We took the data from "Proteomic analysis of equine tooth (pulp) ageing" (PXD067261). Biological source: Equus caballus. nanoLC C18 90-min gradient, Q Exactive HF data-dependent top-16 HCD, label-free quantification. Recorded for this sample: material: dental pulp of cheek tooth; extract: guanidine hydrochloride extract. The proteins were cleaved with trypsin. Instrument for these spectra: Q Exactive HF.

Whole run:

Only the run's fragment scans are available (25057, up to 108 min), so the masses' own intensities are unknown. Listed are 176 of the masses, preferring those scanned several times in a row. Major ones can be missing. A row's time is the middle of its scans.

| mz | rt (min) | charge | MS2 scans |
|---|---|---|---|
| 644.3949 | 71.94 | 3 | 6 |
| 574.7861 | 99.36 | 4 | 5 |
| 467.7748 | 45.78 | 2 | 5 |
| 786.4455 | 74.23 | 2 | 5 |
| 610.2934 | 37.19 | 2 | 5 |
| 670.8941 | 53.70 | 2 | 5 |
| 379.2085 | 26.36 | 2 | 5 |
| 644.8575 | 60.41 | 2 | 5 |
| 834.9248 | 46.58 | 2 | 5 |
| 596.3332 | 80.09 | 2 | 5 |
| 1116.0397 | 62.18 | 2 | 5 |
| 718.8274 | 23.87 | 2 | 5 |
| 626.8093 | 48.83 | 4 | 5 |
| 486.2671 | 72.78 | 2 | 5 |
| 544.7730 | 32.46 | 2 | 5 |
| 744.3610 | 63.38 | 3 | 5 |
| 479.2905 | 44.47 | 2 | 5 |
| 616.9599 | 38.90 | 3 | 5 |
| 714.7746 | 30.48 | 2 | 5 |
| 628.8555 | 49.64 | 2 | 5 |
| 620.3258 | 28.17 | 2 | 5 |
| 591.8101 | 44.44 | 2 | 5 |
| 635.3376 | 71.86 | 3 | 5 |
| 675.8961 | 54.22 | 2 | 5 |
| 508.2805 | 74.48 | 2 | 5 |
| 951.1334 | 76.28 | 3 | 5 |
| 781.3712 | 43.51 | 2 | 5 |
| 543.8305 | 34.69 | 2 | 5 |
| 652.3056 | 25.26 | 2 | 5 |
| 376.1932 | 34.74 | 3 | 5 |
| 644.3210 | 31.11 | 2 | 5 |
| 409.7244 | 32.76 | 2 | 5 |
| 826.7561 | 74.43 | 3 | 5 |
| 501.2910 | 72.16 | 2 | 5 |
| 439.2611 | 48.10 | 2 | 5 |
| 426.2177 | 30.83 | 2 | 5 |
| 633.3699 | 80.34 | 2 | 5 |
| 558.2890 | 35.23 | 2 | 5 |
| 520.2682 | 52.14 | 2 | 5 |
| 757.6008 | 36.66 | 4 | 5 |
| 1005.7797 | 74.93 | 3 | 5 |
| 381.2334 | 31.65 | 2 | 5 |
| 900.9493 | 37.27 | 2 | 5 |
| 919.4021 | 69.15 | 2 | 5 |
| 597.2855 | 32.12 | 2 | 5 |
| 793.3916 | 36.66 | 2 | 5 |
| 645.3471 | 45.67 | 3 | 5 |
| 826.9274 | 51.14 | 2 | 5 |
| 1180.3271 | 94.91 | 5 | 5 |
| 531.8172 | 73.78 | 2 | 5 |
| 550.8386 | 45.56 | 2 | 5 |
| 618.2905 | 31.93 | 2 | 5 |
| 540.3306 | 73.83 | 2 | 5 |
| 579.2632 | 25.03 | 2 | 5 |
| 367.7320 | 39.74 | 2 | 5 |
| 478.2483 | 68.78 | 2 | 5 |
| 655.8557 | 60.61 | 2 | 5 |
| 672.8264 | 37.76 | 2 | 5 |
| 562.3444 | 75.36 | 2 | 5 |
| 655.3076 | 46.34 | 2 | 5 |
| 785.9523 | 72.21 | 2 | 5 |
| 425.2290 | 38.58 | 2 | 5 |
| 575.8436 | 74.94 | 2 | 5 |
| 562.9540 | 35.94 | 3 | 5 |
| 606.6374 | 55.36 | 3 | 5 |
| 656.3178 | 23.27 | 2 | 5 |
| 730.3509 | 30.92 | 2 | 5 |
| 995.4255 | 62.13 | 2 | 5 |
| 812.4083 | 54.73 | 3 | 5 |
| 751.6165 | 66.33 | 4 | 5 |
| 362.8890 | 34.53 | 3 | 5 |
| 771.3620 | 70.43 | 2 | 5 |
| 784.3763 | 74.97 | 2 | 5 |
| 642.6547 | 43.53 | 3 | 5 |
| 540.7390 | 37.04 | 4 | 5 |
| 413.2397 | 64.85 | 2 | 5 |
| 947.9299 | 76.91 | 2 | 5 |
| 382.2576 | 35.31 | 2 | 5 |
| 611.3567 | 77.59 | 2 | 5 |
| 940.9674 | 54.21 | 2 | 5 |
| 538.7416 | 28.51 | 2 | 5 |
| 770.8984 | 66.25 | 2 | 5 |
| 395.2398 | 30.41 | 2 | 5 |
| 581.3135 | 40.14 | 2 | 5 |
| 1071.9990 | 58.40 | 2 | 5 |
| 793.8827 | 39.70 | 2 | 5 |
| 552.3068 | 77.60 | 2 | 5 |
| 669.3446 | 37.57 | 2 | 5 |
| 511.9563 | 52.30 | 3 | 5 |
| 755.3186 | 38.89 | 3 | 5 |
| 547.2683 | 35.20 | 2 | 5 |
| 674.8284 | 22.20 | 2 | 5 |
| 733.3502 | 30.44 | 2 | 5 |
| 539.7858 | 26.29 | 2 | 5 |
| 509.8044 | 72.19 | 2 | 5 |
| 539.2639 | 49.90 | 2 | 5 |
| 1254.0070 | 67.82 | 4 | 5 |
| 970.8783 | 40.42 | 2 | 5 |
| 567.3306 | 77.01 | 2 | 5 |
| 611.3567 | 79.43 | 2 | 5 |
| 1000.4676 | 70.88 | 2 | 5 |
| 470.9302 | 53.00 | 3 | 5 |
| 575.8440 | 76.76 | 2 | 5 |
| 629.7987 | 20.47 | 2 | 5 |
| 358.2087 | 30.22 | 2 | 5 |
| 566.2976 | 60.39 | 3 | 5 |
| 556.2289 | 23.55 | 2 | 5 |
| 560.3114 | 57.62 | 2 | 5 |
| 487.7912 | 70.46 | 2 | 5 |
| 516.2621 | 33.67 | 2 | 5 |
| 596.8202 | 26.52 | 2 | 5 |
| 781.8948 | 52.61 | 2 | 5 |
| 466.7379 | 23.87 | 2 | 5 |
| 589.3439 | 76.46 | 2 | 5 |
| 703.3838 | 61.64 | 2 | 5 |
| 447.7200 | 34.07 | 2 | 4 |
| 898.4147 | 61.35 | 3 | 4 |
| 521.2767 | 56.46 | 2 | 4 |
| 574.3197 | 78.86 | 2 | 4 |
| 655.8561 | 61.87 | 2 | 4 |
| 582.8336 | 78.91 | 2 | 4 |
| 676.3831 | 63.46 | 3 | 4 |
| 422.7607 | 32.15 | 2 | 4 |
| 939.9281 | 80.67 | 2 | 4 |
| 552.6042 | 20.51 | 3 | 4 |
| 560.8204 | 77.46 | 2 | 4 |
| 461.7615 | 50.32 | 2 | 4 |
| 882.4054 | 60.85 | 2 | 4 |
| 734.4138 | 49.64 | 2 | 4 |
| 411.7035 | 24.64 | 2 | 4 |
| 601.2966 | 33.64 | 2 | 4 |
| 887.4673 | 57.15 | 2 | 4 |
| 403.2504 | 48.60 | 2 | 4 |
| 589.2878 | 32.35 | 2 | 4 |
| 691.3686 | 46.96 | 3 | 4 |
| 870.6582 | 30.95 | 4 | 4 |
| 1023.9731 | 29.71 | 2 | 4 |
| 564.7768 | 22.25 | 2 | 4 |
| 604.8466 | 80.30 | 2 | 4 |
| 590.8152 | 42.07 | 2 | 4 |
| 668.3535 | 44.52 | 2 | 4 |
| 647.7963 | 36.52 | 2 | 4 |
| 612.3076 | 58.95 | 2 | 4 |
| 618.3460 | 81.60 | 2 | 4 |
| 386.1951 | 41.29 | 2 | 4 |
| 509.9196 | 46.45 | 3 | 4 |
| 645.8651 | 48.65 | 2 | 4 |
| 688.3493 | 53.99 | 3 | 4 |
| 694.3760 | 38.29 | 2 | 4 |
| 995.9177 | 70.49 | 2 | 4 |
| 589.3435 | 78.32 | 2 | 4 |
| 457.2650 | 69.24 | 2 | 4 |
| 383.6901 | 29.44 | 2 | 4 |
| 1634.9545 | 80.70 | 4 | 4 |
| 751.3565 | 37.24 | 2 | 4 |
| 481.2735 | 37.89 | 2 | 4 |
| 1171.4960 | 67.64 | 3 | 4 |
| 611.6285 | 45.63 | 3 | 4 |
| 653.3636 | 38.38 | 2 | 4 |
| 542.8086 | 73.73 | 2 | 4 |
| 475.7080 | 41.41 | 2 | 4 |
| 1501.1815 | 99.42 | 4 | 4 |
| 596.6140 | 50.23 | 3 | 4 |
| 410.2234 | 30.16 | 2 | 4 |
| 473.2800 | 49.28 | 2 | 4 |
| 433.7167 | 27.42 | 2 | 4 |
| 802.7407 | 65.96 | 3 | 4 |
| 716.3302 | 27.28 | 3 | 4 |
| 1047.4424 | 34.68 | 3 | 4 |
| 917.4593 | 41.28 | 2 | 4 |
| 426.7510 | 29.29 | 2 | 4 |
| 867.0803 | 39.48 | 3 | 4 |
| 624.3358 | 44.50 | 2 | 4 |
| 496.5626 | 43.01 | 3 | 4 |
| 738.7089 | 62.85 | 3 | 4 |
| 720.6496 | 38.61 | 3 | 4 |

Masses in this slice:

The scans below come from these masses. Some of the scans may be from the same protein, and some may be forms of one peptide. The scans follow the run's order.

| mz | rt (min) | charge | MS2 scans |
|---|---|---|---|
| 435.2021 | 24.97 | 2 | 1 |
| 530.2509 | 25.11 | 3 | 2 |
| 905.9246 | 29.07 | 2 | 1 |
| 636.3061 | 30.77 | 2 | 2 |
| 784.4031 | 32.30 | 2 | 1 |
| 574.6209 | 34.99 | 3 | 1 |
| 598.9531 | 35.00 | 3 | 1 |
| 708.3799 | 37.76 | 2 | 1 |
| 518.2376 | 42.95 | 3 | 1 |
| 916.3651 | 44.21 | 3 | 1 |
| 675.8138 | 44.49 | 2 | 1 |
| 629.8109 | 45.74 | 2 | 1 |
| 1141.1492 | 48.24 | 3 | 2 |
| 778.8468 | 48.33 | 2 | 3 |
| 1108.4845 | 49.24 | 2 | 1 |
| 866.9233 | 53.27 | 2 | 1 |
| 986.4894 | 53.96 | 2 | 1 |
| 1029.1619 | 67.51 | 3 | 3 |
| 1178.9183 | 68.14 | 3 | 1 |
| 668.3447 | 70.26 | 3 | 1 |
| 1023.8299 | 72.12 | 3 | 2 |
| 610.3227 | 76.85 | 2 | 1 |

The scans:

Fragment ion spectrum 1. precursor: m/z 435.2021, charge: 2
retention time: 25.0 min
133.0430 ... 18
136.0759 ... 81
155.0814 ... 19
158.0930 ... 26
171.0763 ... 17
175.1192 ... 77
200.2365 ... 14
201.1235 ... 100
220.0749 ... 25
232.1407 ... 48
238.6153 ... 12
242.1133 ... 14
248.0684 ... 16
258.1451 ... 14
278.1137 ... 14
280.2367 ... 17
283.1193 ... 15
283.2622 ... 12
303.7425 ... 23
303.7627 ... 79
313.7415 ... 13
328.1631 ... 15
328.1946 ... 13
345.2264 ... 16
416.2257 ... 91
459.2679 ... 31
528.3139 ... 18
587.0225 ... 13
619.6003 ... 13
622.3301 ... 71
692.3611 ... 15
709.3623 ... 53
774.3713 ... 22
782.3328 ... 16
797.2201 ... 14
Marked peaks:
- imm. Y, 136.0759
- y1, 175.1192
- y5, 622.3301
- y6, 709.3623
- y2, 232.1407
- y4, 459.2679
- y1-NH3, 158.0930
- a2, 220.0749
- a1, 133.0430
- y3, 345.2264
- b2, 248.0684
- internal-YN, 278.1137
- y3-NH3, 328.1946
Sequence: C(+57.02)SYNIGR
Estimated confidence: almost certain
Runners-up: none
From: Fibrillin-1 (FBN1, F7CKI7)

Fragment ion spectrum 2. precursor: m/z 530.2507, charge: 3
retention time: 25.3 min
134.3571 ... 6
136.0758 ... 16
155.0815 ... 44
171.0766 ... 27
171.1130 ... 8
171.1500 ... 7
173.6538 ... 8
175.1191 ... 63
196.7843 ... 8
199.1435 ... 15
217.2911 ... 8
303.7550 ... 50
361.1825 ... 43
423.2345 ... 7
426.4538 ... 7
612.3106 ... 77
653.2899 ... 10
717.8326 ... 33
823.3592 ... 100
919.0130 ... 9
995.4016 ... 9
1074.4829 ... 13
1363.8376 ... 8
Marked peaks:
- y7, 823.3592
- internal-P(+15.99)GLRGD, 612.3106
- y1, 175.1191
- b2, 155.0815
- y3, 361.1825
- y13++, 717.8326
- internal-P(+15.99)G, 171.0766
- imm. Y, 136.0758
- y5, 653.2899
- y9, 995.4016
- internal-GL, 171.1130
Sequence: GPP(+15.99)GLRGDP(+15.99)GYEGER
Estimated confidence: less likely
Runners-up: none
From: Collagen alpha-1(VI) chain (COL6A1, A0A3Q2KM06), if the peptide is right

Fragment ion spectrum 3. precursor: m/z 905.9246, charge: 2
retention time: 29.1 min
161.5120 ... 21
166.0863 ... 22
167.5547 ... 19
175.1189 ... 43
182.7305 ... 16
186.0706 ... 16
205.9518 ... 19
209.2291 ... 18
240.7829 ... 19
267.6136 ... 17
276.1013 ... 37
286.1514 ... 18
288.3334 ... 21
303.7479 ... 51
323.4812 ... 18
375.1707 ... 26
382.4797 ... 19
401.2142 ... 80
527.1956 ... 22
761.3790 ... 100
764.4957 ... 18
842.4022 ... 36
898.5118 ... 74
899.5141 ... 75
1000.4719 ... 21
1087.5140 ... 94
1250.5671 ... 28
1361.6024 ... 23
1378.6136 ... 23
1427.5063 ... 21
Marked peaks:
- y10, 1087.5140
- y3, 401.2142
- y1, 175.1189
- y7, 842.4022
- y11, 1250.5671
- y12, 1378.6136
- y12-NH3, 1361.6024
- y9, 1000.4719
- y2-H2O, 286.1514
Sequence: VSVM(+15.99)QYSGTGQQQPER
Estimated confidence: highly likely
Runners-up: none
From: Collagen alpha-1(VI) chain (COL6A1, A0A3Q2KM06)

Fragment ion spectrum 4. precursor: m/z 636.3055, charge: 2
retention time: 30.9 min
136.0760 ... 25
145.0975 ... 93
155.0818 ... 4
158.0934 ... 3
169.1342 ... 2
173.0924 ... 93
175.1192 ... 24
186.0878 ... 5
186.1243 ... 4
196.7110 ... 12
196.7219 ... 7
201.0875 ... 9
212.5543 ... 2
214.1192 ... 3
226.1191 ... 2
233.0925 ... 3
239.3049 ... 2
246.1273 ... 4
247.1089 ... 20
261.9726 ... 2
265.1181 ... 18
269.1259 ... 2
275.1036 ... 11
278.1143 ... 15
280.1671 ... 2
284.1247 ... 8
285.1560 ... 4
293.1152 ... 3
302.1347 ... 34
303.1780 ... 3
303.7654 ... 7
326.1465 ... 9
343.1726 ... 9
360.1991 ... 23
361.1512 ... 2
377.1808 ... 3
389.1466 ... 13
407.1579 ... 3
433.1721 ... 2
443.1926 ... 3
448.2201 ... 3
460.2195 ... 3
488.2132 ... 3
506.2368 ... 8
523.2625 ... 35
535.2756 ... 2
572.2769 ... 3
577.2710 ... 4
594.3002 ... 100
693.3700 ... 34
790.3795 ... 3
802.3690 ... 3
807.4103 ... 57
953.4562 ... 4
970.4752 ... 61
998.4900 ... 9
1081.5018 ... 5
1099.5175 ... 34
Marked peaks:
- y5, 594.3002
- a2, 145.0975
- b2, 173.0924
- y8, 970.4752
- y7, 807.4103
- y4, 523.2625
- y6, 693.3700
- y9, 1099.5175
- b3, 302.1347
- imm. Y, 136.0760
- y1, 175.1192
- y3, 360.1991
- internal-EY-CO, 265.1181
- internal-YN, 278.1143
- internal-EYN-H2O, 389.1466
- internal-EY-H2O, 275.1036
- internal-AE, 201.0875
- y3-NH3, 343.1726
- y4-NH3, 506.2368
- b3-H2O, 284.1247
- y9-H2O, 1081.5018
- internal-GQ, 186.0878
- y5-NH3, 577.2710
- internal-NV-CO, 186.1243
- internal-NVA, 285.1560
- y8-NH3, 953.4562
- b2-H2O, 155.0818
- y7-NH3, 790.3795
- y1-NH3, 158.0934
- internal-EY, 293.1152
- internal-YNVA, 448.2201
- y2, 303.1780
- internal-NV, 214.1192
- internal-YNV, 377.1808
- internal-EYN, 407.1579
Sequence: TAEYNVAYGQR
Estimated confidence: almost certain
Runners-up: none
From: Collagen alpha-1(VI) chain (COL6A1, A0A3Q2KM06)

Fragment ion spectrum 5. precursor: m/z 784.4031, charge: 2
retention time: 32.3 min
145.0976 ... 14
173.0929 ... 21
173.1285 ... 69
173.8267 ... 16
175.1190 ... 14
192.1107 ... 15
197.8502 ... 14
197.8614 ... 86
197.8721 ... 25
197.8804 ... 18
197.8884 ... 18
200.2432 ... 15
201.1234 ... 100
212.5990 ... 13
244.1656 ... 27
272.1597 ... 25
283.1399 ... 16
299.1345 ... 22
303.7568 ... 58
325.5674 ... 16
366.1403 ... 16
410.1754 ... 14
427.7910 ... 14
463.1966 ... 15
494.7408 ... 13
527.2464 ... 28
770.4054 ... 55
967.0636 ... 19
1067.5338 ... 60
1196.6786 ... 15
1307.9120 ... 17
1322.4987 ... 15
Marked peaks:
- b2, 201.1234
- a2, 173.1285
- y10, 1067.5338
- y7, 770.4054
- internal-PNSEV, 527.2464
- y2, 244.1656
- b3, 272.1597
- internal-PNS, 299.1345
Sequence: SLATQPAEPNSEVPK
Estimated confidence: highly likely
Runners-up: none
From: FERM, ARHGEF and pleckstrin domain-containing protein 1 (FARP1, F6V541)

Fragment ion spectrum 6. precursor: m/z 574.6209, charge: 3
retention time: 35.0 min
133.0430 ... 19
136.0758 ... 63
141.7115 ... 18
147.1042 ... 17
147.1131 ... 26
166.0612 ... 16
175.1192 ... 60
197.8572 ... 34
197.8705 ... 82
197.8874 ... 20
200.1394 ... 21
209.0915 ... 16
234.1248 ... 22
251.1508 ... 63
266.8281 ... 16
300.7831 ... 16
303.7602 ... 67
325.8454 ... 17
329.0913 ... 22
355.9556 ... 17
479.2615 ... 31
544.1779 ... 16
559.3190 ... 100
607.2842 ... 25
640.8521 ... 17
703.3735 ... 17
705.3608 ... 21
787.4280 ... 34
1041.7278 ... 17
Marked peaks:
- y5, 559.3190
- b2, 251.1508
- y1, 175.1192
- b4, 479.2615
- b6, 705.3608
- y7, 703.3735
Sequence: IHIDPEAQDGSPVTSR
Estimated confidence: highly likely
Runners-up: none
From: PDZ and LIM domain protein 4 (PDLIM4, F6YAU3)

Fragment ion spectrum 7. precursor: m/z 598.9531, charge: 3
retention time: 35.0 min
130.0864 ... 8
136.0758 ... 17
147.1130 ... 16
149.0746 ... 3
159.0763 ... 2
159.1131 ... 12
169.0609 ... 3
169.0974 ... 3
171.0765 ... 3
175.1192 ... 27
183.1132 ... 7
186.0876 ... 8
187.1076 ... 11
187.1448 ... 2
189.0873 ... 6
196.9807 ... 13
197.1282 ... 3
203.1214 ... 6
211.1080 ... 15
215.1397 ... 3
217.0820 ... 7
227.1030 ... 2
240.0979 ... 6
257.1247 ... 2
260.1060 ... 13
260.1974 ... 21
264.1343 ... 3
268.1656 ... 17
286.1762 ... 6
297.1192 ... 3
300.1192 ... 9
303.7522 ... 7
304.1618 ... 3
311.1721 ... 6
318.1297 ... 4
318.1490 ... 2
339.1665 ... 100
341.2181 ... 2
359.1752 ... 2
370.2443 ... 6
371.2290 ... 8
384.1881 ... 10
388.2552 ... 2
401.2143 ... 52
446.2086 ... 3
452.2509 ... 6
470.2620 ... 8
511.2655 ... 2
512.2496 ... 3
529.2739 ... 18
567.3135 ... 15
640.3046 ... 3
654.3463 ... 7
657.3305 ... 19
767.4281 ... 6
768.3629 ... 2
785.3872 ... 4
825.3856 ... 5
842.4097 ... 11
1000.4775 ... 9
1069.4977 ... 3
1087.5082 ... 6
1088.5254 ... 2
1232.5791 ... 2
Relative to scan 3, the neutral mass is about 16.00 Da lighter. The peaks in common include scan 3's y1, y3, y7, y9 and y10.
Marked peaks:
- y3, 401.2143
- y1, 175.1192
- y5, 657.3305
- y4, 529.2739
- b3-H2O, 268.1656
- imm. Y, 136.0758
- internal-MQ, 260.1060
- a2, 159.1131
- y7, 842.4097
- b2, 187.1076
- y3-NH3, 384.1881
- y9, 1000.4775
- internal-GQ, 186.0876
- y10, 1087.5082
- b3, 286.1762
- y7-NH3, 825.3856
- y6, 785.3872
- b2-H2O, 169.0974
- y2, 304.1618
- y5-NH3, 640.3046
- internal-SVMQ, 446.2086
- y4-NH3, 512.2496
- y10-H2O, 1069.4977
- internal-VMQ, 359.1752
- internal-GT, 159.0763
- internal-QQ, 257.1247
- y4-H2O, 511.2655
- internal-SVM, 318.1490
- y6-NH3, 768.3629
- internal-PE, 227.1030
Sequence: VSVMQYSGTGQQQPER
Estimated confidence: almost certain
Runners-up: none
From: Collagen alpha-1(VI) chain (COL6A1, A0A3Q2KM06)

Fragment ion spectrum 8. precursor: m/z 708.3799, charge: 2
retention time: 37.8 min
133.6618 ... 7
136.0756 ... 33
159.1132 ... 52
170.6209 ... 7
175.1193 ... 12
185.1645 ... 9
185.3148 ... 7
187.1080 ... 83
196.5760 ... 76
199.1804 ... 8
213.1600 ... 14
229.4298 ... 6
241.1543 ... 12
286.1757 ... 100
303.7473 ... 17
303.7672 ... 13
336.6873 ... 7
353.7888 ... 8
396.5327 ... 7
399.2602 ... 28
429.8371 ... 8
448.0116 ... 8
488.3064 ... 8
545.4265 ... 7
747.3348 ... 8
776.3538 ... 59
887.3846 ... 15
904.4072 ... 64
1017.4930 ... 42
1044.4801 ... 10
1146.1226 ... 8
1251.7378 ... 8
Marked peaks:
- b3, 286.1757
- b2, 187.1080
- y8, 904.4072
- y7, 776.3538
- a2, 159.1132
- y9, 1017.4930
- b4, 399.2602
- y8-NH3, 887.3846
- internal-VL, 213.1600
- y1, 175.1193
- internal-VL-CO, 185.1645
Sequence: SVVLLQGGEETQR
Estimated confidence: almost certain
Runners-up: none
From: Xaa-Pro dipeptidase (PEPD, F6Y2H3)

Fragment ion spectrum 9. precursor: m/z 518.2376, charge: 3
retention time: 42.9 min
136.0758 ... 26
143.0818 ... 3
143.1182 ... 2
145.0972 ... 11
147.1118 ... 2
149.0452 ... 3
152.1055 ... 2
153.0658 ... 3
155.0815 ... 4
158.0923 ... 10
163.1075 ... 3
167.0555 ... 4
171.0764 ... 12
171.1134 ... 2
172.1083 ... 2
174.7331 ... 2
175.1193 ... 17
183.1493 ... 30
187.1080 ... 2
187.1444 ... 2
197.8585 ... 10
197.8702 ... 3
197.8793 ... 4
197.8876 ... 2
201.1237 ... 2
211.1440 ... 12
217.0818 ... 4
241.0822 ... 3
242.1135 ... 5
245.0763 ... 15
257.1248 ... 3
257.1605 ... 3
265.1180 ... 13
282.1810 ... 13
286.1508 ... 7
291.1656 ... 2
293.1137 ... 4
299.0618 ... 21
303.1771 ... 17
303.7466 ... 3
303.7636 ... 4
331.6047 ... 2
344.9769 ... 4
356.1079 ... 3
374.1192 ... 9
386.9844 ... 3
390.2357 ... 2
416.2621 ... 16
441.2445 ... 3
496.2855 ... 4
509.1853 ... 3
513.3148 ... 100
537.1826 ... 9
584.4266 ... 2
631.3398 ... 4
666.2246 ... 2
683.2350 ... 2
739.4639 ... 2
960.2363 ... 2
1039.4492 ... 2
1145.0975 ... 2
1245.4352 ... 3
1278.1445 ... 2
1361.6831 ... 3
Marked peaks:
- y5, 513.3148
- internal-LP-CO, 183.1493
- imm. Y, 136.0758
- y3, 303.1771
- y1, 175.1193
- y4, 416.2621
- internal-ED, 245.0763
- a2, 265.1180
- internal-PIA, 282.1810
- internal-LP, 211.1440
- y1-NH3, 158.0923
- b4, 537.1826
- internal-EDE, 374.1192
- y3-NH3, 286.1508
- y5-NH3, 496.2855
- b2, 293.1137
- internal-ED-CO, 217.0818
- internal-EDE-H2O, 356.1079
- a4, 509.1853
- y5++, 257.1605
- b5, 666.2246
Sequence: YEDEEC(+57.02)TLPIAGR
Estimated confidence: almost certain
Runners-up: none
From: Fibrillin-1 (FBN1, F7CKI7)

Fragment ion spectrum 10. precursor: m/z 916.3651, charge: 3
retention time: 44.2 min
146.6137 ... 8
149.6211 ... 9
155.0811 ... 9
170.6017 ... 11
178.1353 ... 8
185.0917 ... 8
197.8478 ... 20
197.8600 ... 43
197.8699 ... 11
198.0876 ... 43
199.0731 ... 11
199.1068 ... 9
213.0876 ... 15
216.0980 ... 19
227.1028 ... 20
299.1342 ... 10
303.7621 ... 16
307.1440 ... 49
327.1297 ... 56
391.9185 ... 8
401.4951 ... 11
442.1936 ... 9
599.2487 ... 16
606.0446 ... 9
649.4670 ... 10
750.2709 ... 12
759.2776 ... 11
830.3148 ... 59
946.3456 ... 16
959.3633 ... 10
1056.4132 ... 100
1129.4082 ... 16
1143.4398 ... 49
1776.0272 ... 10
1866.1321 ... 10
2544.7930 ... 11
Marked peaks:
- y8, 1056.4132
- y6, 830.3148
- b4-H2O, 327.1297
- y2, 307.1440
- y9, 1143.4398
- b3-H2O, 198.0876
- internal-EP, 227.1028
- b3, 216.0980
- y4, 599.2487
- y5, 759.2776
- y7, 959.3633
- b5, 442.1936
- internal-EP-CO, 199.1068
- internal-PS, 185.0917
Sequence: GGTEPPSSSEMDDNSLSPEAC(+57.02)YEC(+57.02)K
Estimated confidence: highly likely
Runners-up: none
From: Fibrillin-1 (FBN1, F7CKI7)

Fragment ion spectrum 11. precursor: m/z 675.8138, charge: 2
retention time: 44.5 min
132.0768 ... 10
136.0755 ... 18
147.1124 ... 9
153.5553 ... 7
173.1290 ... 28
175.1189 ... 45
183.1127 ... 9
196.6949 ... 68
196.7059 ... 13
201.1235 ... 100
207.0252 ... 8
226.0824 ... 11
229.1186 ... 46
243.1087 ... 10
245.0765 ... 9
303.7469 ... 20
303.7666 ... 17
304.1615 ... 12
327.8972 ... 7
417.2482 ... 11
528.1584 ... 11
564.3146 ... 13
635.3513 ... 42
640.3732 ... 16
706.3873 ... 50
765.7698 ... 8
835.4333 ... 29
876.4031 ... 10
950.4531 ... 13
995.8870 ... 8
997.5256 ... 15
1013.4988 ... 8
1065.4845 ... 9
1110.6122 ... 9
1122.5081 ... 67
Marked peaks:
- a2, 201.1235
- y10, 1122.5081
- y6, 706.3873
- b2, 229.1186
- y1, 175.1189
- y5, 635.3513
- y7, 835.4333
- y8, 950.4531
- y4, 564.3146
- y2, 304.1615
- y3, 417.2482
- internal-DE, 245.0765
- y9, 1065.4845
Sequence: VEGDDEAAFLER
Estimated confidence: almost certain
Runners-up: none
From: Caldesmon 1 (CALD1, A0A3Q2HWP2)

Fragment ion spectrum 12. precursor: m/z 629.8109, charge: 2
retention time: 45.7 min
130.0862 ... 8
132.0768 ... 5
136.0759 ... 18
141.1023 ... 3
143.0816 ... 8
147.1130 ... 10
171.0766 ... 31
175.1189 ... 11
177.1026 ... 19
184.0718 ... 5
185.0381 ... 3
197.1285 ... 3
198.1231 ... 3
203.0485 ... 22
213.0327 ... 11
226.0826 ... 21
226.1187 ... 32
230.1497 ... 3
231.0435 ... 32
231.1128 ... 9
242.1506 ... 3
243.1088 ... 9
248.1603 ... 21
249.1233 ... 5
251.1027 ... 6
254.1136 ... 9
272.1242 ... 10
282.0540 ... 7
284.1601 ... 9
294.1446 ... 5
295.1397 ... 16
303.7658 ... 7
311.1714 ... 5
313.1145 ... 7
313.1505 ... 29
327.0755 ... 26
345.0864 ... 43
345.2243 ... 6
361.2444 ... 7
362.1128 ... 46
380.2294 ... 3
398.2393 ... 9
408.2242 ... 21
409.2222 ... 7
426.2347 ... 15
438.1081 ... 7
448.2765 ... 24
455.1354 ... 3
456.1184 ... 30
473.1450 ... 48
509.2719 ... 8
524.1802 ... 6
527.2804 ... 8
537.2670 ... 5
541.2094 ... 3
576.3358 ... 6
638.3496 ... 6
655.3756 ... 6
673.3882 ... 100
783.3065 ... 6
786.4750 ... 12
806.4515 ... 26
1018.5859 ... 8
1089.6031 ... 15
Marked peaks:
- y6, 673.3882
- b4, 473.1450
- b3, 345.0864
- b2, 231.0435
- internal-PQ, 226.1187
- b4-NH3, 456.1184
- internal-PQS, 313.1505
- b3-H2O, 327.0755
- y4, 448.2765
- a2, 203.0485
- y2, 248.1603
- internal-PQS-H2O, 295.1397
- internal-LPQS, 426.2347
- y7, 786.4750
- b2-H2O, 213.0327
- y1, 147.1130
- internal-NQ, 243.1088
- internal-PQSIT, 527.2804
- y1-NH3, 130.0862
- y3, 361.2444
- y6-H2O, 655.3756
- y5, 576.3358
- y2-H2O, 230.1497
- internal-QL, 242.1506
- b4-H2O, 455.1354
- internal-PQ-CO, 198.1231
Sequence: C(+39.99)SNQLPQSITK
Estimated confidence: more likely than not
Runners-up: none
From: Fibrillin-1 (FBN1, F7CKI7), if the peptide is right

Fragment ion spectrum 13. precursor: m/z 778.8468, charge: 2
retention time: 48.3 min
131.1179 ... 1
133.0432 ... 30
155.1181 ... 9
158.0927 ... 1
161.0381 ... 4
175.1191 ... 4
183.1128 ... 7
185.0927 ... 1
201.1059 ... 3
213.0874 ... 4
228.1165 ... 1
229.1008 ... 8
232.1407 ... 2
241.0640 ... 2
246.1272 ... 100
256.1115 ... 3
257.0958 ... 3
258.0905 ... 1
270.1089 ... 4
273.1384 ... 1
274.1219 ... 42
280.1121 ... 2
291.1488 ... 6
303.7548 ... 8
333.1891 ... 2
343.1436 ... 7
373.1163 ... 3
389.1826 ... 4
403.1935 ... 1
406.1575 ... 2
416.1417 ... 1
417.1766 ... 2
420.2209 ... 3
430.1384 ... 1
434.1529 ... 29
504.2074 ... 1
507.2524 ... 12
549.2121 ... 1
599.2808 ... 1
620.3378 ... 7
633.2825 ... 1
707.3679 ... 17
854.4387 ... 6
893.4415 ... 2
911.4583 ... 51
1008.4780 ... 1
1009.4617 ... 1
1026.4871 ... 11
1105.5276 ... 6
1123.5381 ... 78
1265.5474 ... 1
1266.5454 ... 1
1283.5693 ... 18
Marked peaks:
- a2, 246.1272
- y11, 1123.5381
- y9, 911.4583
- b2, 274.1219
- a1, 133.0432
- b3, 434.1529
- y12, 1283.5693
- y7, 707.3679
- y5, 507.2524
- y10, 1026.4871
- y6, 620.3378
- y11-H2O, 1105.5276
- y8, 854.4387
- y1, 175.1191
- internal-PDG, 270.1089
- internal-PD, 213.0874
- y4, 420.2209
- b2-H2O, 256.1115
- internal-C(+57.02)PD, 373.1163
- a3, 406.1575
- y3, 333.1891
- y2, 232.1407
- y9-H2O, 893.4415
- internal-PDGF, 417.1766
- y12-NH3, 1266.5454
- y12-H2O++, 633.2825
- y10-H2O, 1008.4780
- y1-NH3, 158.0927
- internal-PD-CO, 185.0927
- internal-C(+57.02)PDG, 430.1384
- internal-C(+57.02)P, 258.0905
- y10-NH3, 1009.4617
- y4-NH3, 403.1935
- internal-PDGFS, 504.2074
- b3-H2O, 416.1417
Sequence: C(+57.02)LC(+57.02)PDGFSLSSTGR
Estimated confidence: almost certain
Runners-up: none
From: Fibrillin-1 (FBN1, F7CKI7)

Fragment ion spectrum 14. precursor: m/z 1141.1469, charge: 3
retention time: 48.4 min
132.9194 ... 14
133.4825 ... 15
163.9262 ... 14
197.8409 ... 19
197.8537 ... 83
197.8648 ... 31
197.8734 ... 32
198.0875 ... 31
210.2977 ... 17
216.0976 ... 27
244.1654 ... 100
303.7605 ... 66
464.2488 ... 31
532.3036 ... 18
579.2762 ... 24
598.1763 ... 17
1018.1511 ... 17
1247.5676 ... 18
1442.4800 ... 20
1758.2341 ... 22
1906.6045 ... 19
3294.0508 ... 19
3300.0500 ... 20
Marked peaks:
- y2, 244.1654
- y4, 464.2488
- b3-H2O, 198.0875
- b3, 216.0976
- y5, 579.2762
Sequence: GGTEPPSSSEMDDNSLSPEAC(+57.02)YEC(+57.02)KIN(+0.98)GYPK at M+1
Estimated confidence: about even
Runners-up: none
From: Fibrillin-1 (FBN1, F7CKI7), if the peptide is right

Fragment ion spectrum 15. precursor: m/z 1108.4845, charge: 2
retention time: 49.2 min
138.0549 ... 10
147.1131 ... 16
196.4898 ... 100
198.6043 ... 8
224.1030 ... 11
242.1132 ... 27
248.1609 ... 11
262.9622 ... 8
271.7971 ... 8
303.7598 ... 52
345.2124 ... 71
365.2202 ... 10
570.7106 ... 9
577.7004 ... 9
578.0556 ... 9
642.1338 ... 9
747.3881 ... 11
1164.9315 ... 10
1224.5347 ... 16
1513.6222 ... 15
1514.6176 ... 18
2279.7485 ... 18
Marked peaks:
- y3, 345.2124
- internal-SPG, 242.1132
- y13 isotope, 1514.6176
- y1, 147.1131
- y11, 1224.5347
- y13, 1513.6222
- internal-SPG-H2O, 224.1030
- y7, 747.3881
- y2, 248.1609
Sequence: NSPGSFIC(+57.02)EC(+57.02)TSESSLDPTK
Estimated confidence: highly likely
Runners-up: none
From: Fibrillin-1 (FBN1, F7CKI7)

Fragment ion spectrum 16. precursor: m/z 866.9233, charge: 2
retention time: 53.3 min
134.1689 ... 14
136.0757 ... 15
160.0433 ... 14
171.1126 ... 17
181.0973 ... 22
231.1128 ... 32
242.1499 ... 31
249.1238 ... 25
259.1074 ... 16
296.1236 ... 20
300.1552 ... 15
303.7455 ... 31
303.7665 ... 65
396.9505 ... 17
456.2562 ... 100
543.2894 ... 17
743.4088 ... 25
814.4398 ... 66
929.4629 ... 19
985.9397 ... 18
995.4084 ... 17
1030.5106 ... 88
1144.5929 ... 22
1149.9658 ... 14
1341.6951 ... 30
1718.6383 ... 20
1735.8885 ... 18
Marked peaks:
- y4, 456.2562
- y10, 1030.5106
- y8, 814.4398
- y13, 1341.6951
- a2, 249.1238
- y7, 743.4088
- y9, 929.4629
- y5, 543.2894
- b2-H2O, 259.1074
Sequence: EFDPTITDASLSPPSR
Estimated confidence: highly likely
Runners-up: none
From: Caldesmon 1 (CALD1, A0A3Q2HWP2)

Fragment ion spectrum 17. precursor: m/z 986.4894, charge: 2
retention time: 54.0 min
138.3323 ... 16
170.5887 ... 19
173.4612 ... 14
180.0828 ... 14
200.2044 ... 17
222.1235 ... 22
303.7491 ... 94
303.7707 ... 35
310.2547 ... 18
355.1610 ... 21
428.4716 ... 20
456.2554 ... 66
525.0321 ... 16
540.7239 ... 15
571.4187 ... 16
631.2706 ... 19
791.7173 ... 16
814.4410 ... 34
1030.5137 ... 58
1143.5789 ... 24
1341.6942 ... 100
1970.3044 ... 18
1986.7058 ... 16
Compared with scan 16, this peptide measures about 239.13 Da heavier. The peaks in common include that scan's y4, y8, y10 and y13.
Marked peaks:
- y13, 1341.6942
- y4, 456.2554
- y10, 1030.5137
- y8, 814.4410
- b2-H2O, 222.1235
- b5, 631.2706
Sequence: (-17.03)-QKEFDPTITDASLSPPSR
Estimated confidence: highly likely
Runners-up: none
From: Caldesmon 1 (CALD1, A0A3Q2HWP2)

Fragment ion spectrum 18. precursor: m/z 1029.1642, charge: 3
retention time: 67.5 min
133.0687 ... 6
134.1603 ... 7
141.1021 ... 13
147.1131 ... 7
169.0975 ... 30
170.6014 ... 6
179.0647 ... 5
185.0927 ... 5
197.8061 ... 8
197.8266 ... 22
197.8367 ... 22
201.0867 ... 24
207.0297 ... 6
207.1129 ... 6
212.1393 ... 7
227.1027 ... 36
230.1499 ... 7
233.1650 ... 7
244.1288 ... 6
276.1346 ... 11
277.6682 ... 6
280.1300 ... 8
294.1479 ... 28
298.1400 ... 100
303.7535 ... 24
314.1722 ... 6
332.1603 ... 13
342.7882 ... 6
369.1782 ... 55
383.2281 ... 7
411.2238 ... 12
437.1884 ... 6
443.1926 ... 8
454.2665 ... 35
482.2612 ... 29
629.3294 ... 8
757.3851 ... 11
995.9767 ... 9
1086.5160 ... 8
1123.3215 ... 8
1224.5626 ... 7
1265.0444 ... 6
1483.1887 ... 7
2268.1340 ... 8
Marked peaks:
- b3, 298.1400
- b4, 369.1782
- internal-PE, 227.1027
- a5, 454.2665
- b2, 169.0975
- b5, 482.2612
- y2, 294.1479
- internal-EA, 201.0867
- internal-PSF, 332.1603
- a2, 141.1021
- internal-PEAL, 411.2238
- b7, 757.3851
- internal-FQ, 276.1346
- y9, 1086.5160
- b6, 629.3294
- b3-H2O, 280.1300
- y1, 147.1131
- y2-CH4SO, 230.1499
- internal-EAL, 314.1722
- internal-PS, 185.0927
Sequence: APEALFQPSFLGMESSGIHETTFNSIM(+15.99)K
Estimated confidence: highly likely
Runners-up: none
From: a variant or close relative of Actin, cytoplasmic 1 (ACTB, P60708)

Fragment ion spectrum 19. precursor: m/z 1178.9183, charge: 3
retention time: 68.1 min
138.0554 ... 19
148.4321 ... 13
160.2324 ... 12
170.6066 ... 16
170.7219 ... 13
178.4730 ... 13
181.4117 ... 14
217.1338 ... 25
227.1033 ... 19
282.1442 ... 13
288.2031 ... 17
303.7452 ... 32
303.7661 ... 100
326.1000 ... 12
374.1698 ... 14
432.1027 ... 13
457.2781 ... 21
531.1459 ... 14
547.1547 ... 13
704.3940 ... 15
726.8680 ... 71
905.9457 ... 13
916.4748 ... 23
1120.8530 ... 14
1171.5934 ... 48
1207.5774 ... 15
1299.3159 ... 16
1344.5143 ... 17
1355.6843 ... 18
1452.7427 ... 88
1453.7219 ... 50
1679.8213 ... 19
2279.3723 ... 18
Marked peaks:
- y14, 1452.7427
- y14++, 726.8680
- y11, 1171.5934
- y8, 916.4748
- y13, 1355.6843
- y2, 288.2031
- y6, 704.3940
- internal-PFE, 374.1698
- internal-PPS, 282.1442
Sequence: QVVSVVQDEEAGLPFEAGPEPPSPASPDSVTELR at M+1
Estimated confidence: about even
Runners-up: none
From: Protein Niban 2 (NIBAN2, A0A9L0SAP2), if the peptide is right

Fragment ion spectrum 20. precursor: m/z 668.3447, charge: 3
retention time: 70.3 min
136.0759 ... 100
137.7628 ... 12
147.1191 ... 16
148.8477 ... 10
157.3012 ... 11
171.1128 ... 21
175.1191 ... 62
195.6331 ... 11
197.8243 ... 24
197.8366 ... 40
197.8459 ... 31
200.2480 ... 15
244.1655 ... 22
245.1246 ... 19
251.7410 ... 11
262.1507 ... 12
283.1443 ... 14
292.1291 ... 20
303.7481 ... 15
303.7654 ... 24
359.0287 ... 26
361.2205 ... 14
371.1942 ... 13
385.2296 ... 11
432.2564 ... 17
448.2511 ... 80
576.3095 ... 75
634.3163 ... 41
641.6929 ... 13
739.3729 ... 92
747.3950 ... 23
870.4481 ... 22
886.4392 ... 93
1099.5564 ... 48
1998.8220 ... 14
Marked peaks:
- imm. Y, 136.0759
- y7, 886.4392
- y6, 739.3729
- y4, 448.2511
- y5, 576.3095
- y1, 175.1191
- y10, 1099.5564
- b2, 171.1128
- internal-YQ, 292.1291
- y2-NH3, 245.1246
- y3, 361.2205
- internal-QEL, 371.1942
- y2, 262.1507
Sequence: VASYQELLGGVFYQSVSR
Estimated confidence: almost certain
Runners-up: none
From: Collagen alpha-1(VI) chain (COL6A1, A0A3Q2KM06)

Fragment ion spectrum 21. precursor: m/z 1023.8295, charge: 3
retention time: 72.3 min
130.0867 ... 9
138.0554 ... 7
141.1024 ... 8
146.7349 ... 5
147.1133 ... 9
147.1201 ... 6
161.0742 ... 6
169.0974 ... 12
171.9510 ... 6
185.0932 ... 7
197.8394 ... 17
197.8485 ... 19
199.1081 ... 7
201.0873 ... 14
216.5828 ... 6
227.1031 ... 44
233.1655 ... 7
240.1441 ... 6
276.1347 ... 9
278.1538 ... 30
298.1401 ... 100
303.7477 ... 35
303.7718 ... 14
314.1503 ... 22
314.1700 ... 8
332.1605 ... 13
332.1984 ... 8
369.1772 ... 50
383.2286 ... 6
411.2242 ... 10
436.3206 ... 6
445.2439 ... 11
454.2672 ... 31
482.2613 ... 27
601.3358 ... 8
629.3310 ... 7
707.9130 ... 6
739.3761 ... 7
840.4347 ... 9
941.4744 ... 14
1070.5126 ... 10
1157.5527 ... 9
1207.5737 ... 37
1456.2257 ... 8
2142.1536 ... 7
Against scan 18, this peptide measures about 16.00 Da lighter. Shared peaks include scan 18's b2, b3, b4, b5, b6 and y1. Moved by the same mass: that scan's y9 to 1070.5126.
Marked peaks:
- b3, 298.1401
- b4, 369.1772
- internal-PE, 227.1031
- y10, 1207.5737
- a5, 454.2672
- y2, 278.1538
- b5, 482.2613
- internal-PSF-H2O, 314.1503
- b9, 941.4744
- internal-EA, 201.0873
- internal-PSF, 332.1605
- b2, 169.0974
- internal-PSFL, 445.2439
- y9, 1070.5126
- internal-PEAL, 411.2242
- y1, 147.1133
- y7, 840.4347
- internal-FQ, 276.1347
- y1-NH3, 130.0867
- a2, 141.1024
- internal-EAL, 314.1700
- a6, 601.3358
- internal-ALF, 332.1984
- b6, 629.3310
- y6, 739.3761
- internal-PE-CO, 199.1081
- internal-PS, 185.0932
Sequence: APEALFQPSFLGMESSGIHETTFNSIMK
Estimated confidence: highly likely
Runners-up: none
From: a variant or close relative of Actin, cytoplasmic 1 (ACTB, P60708)

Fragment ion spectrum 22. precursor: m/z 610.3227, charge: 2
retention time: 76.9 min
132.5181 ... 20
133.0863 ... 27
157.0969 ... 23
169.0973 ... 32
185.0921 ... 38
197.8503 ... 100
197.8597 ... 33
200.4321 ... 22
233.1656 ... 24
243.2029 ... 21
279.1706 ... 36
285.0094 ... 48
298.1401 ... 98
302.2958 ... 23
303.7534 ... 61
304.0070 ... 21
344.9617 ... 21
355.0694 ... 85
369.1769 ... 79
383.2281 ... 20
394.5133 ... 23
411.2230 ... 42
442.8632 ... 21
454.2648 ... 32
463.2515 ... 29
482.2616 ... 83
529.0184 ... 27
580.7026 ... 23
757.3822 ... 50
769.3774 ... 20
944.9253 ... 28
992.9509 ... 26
Against scan 21, this peptide measures about 1849.84 Da lighter. The peaks in common include scan 21's b2, b3, b4 and b5.
Marked peaks:
- b3, 298.1401
- b5, 482.2616
- b4, 369.1769
- b7, 757.3822
- internal-PEAL, 411.2230
- y2, 279.1706
- b2, 169.0973
- a5, 454.2648
- y4, 463.2515
Sequence: APEALFQPSFL
Estimated confidence: almost certain
Runners-up: none
From: a variant or close relative of Actin, cytoplasmic 1 (ACTB, P60708)

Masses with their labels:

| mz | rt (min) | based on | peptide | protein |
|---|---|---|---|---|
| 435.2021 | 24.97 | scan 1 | C(+57.02)SYNIGR | FBN1 |
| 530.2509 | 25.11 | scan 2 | GPP(+15.99)GLRGDP(+15.99)GYEGER (only a guess) | COL6A1, if the peptide is right |
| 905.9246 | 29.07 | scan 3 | VSVM(+15.99)QYSGTGQQQPER | COL6A1 |
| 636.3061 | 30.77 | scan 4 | TAEYNVAYGQR | COL6A1 |
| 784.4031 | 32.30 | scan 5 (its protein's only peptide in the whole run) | SLATQPAEPNSEVPK | FARP1 (rests on one peptide) |
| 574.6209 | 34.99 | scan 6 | IHIDPEAQDGSPVTSR | PDLIM4 |
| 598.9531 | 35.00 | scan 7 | VSVMQYSGTGQQQPER | COL6A1 |
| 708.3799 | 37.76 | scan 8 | SVVLLQGGEETQR | PEPD |
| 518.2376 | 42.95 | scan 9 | YEDEEC(+57.02)TLPIAGR | FBN1 |
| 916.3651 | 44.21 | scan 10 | GGTEPPSSSEMDDNSLSPEAC(+57.02)YEC(+57.02)K | FBN1 |
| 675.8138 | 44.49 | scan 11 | VEGDDEAAFLER | CALD1 |
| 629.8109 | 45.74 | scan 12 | C(+39.99)SNQLPQSITK (uncertain) | FBN1, if the peptide is right |
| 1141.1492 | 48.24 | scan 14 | GGTEPPSSSEMDDNSLSPEAC(+57.02)YEC(+57.02)KIN(+0.98)GYPK at M+1 (uncertain) | FBN1, if the peptide is right |
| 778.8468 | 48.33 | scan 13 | C(+57.02)LC(+57.02)PDGFSLSSTGR | FBN1 |
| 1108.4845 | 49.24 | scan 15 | NSPGSFIC(+57.02)EC(+57.02)TSESSLDPTK | FBN1 |
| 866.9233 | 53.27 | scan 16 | EFDPTITDASLSPPSR | CALD1 |
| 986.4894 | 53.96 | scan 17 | (-17.03)-QKEFDPTITDASLSPPSR | CALD1 |
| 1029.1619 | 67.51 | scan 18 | APEALFQPSFLGMESSGIHETTFNSIM(+15.99)K | a variant or close relative of ACTB |
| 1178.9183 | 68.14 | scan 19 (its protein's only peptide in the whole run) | QVVSVVQDEEAGLPFEAGPEPPSPASPDSVTELR at M+1 (uncertain) | NIBAN2, if the peptide is right (rests on one peptide) |
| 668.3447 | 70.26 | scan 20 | VASYQELLGGVFYQSVSR | COL6A1 |
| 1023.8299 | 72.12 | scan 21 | APEALFQPSFLGMESSGIHETTFNSIMK | a variant or close relative of ACTB |
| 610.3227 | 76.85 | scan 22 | APEALFQPSFL | a variant or close relative of ACTB |

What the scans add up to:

- Scans 1, 9, 10, 13 and 15: 5 peptides of Fibrillin-1 (FBN1, F7CKI7). These scans cover residues 826-845, 965-977, 1724-1730, 2041-2054 and 2698-2722 of its 2874 residues. Scans 12 and 14 may belong here too.
- Scans 3, 4, 7 and 20: 3 peptides of Collagen alpha-1(VI) chain (COL6A1, A0A3Q2KM06). These scans cover residues 872-887, 990-1000 and 1005-1022 of its 1027 residues. Scan 2 may belong here too.
- Scans 11, 16 and 17: 3 peptides of Caldesmon 1 (CALD1, A0A3Q2HWP2). These scans cover residues 88-99 and 118-135 of its 537 residues.
- Scans 18, 21 and 22: 2 peptides of Actin, cytoplasmic 1 (ACTB, P60708) or of its close relatives.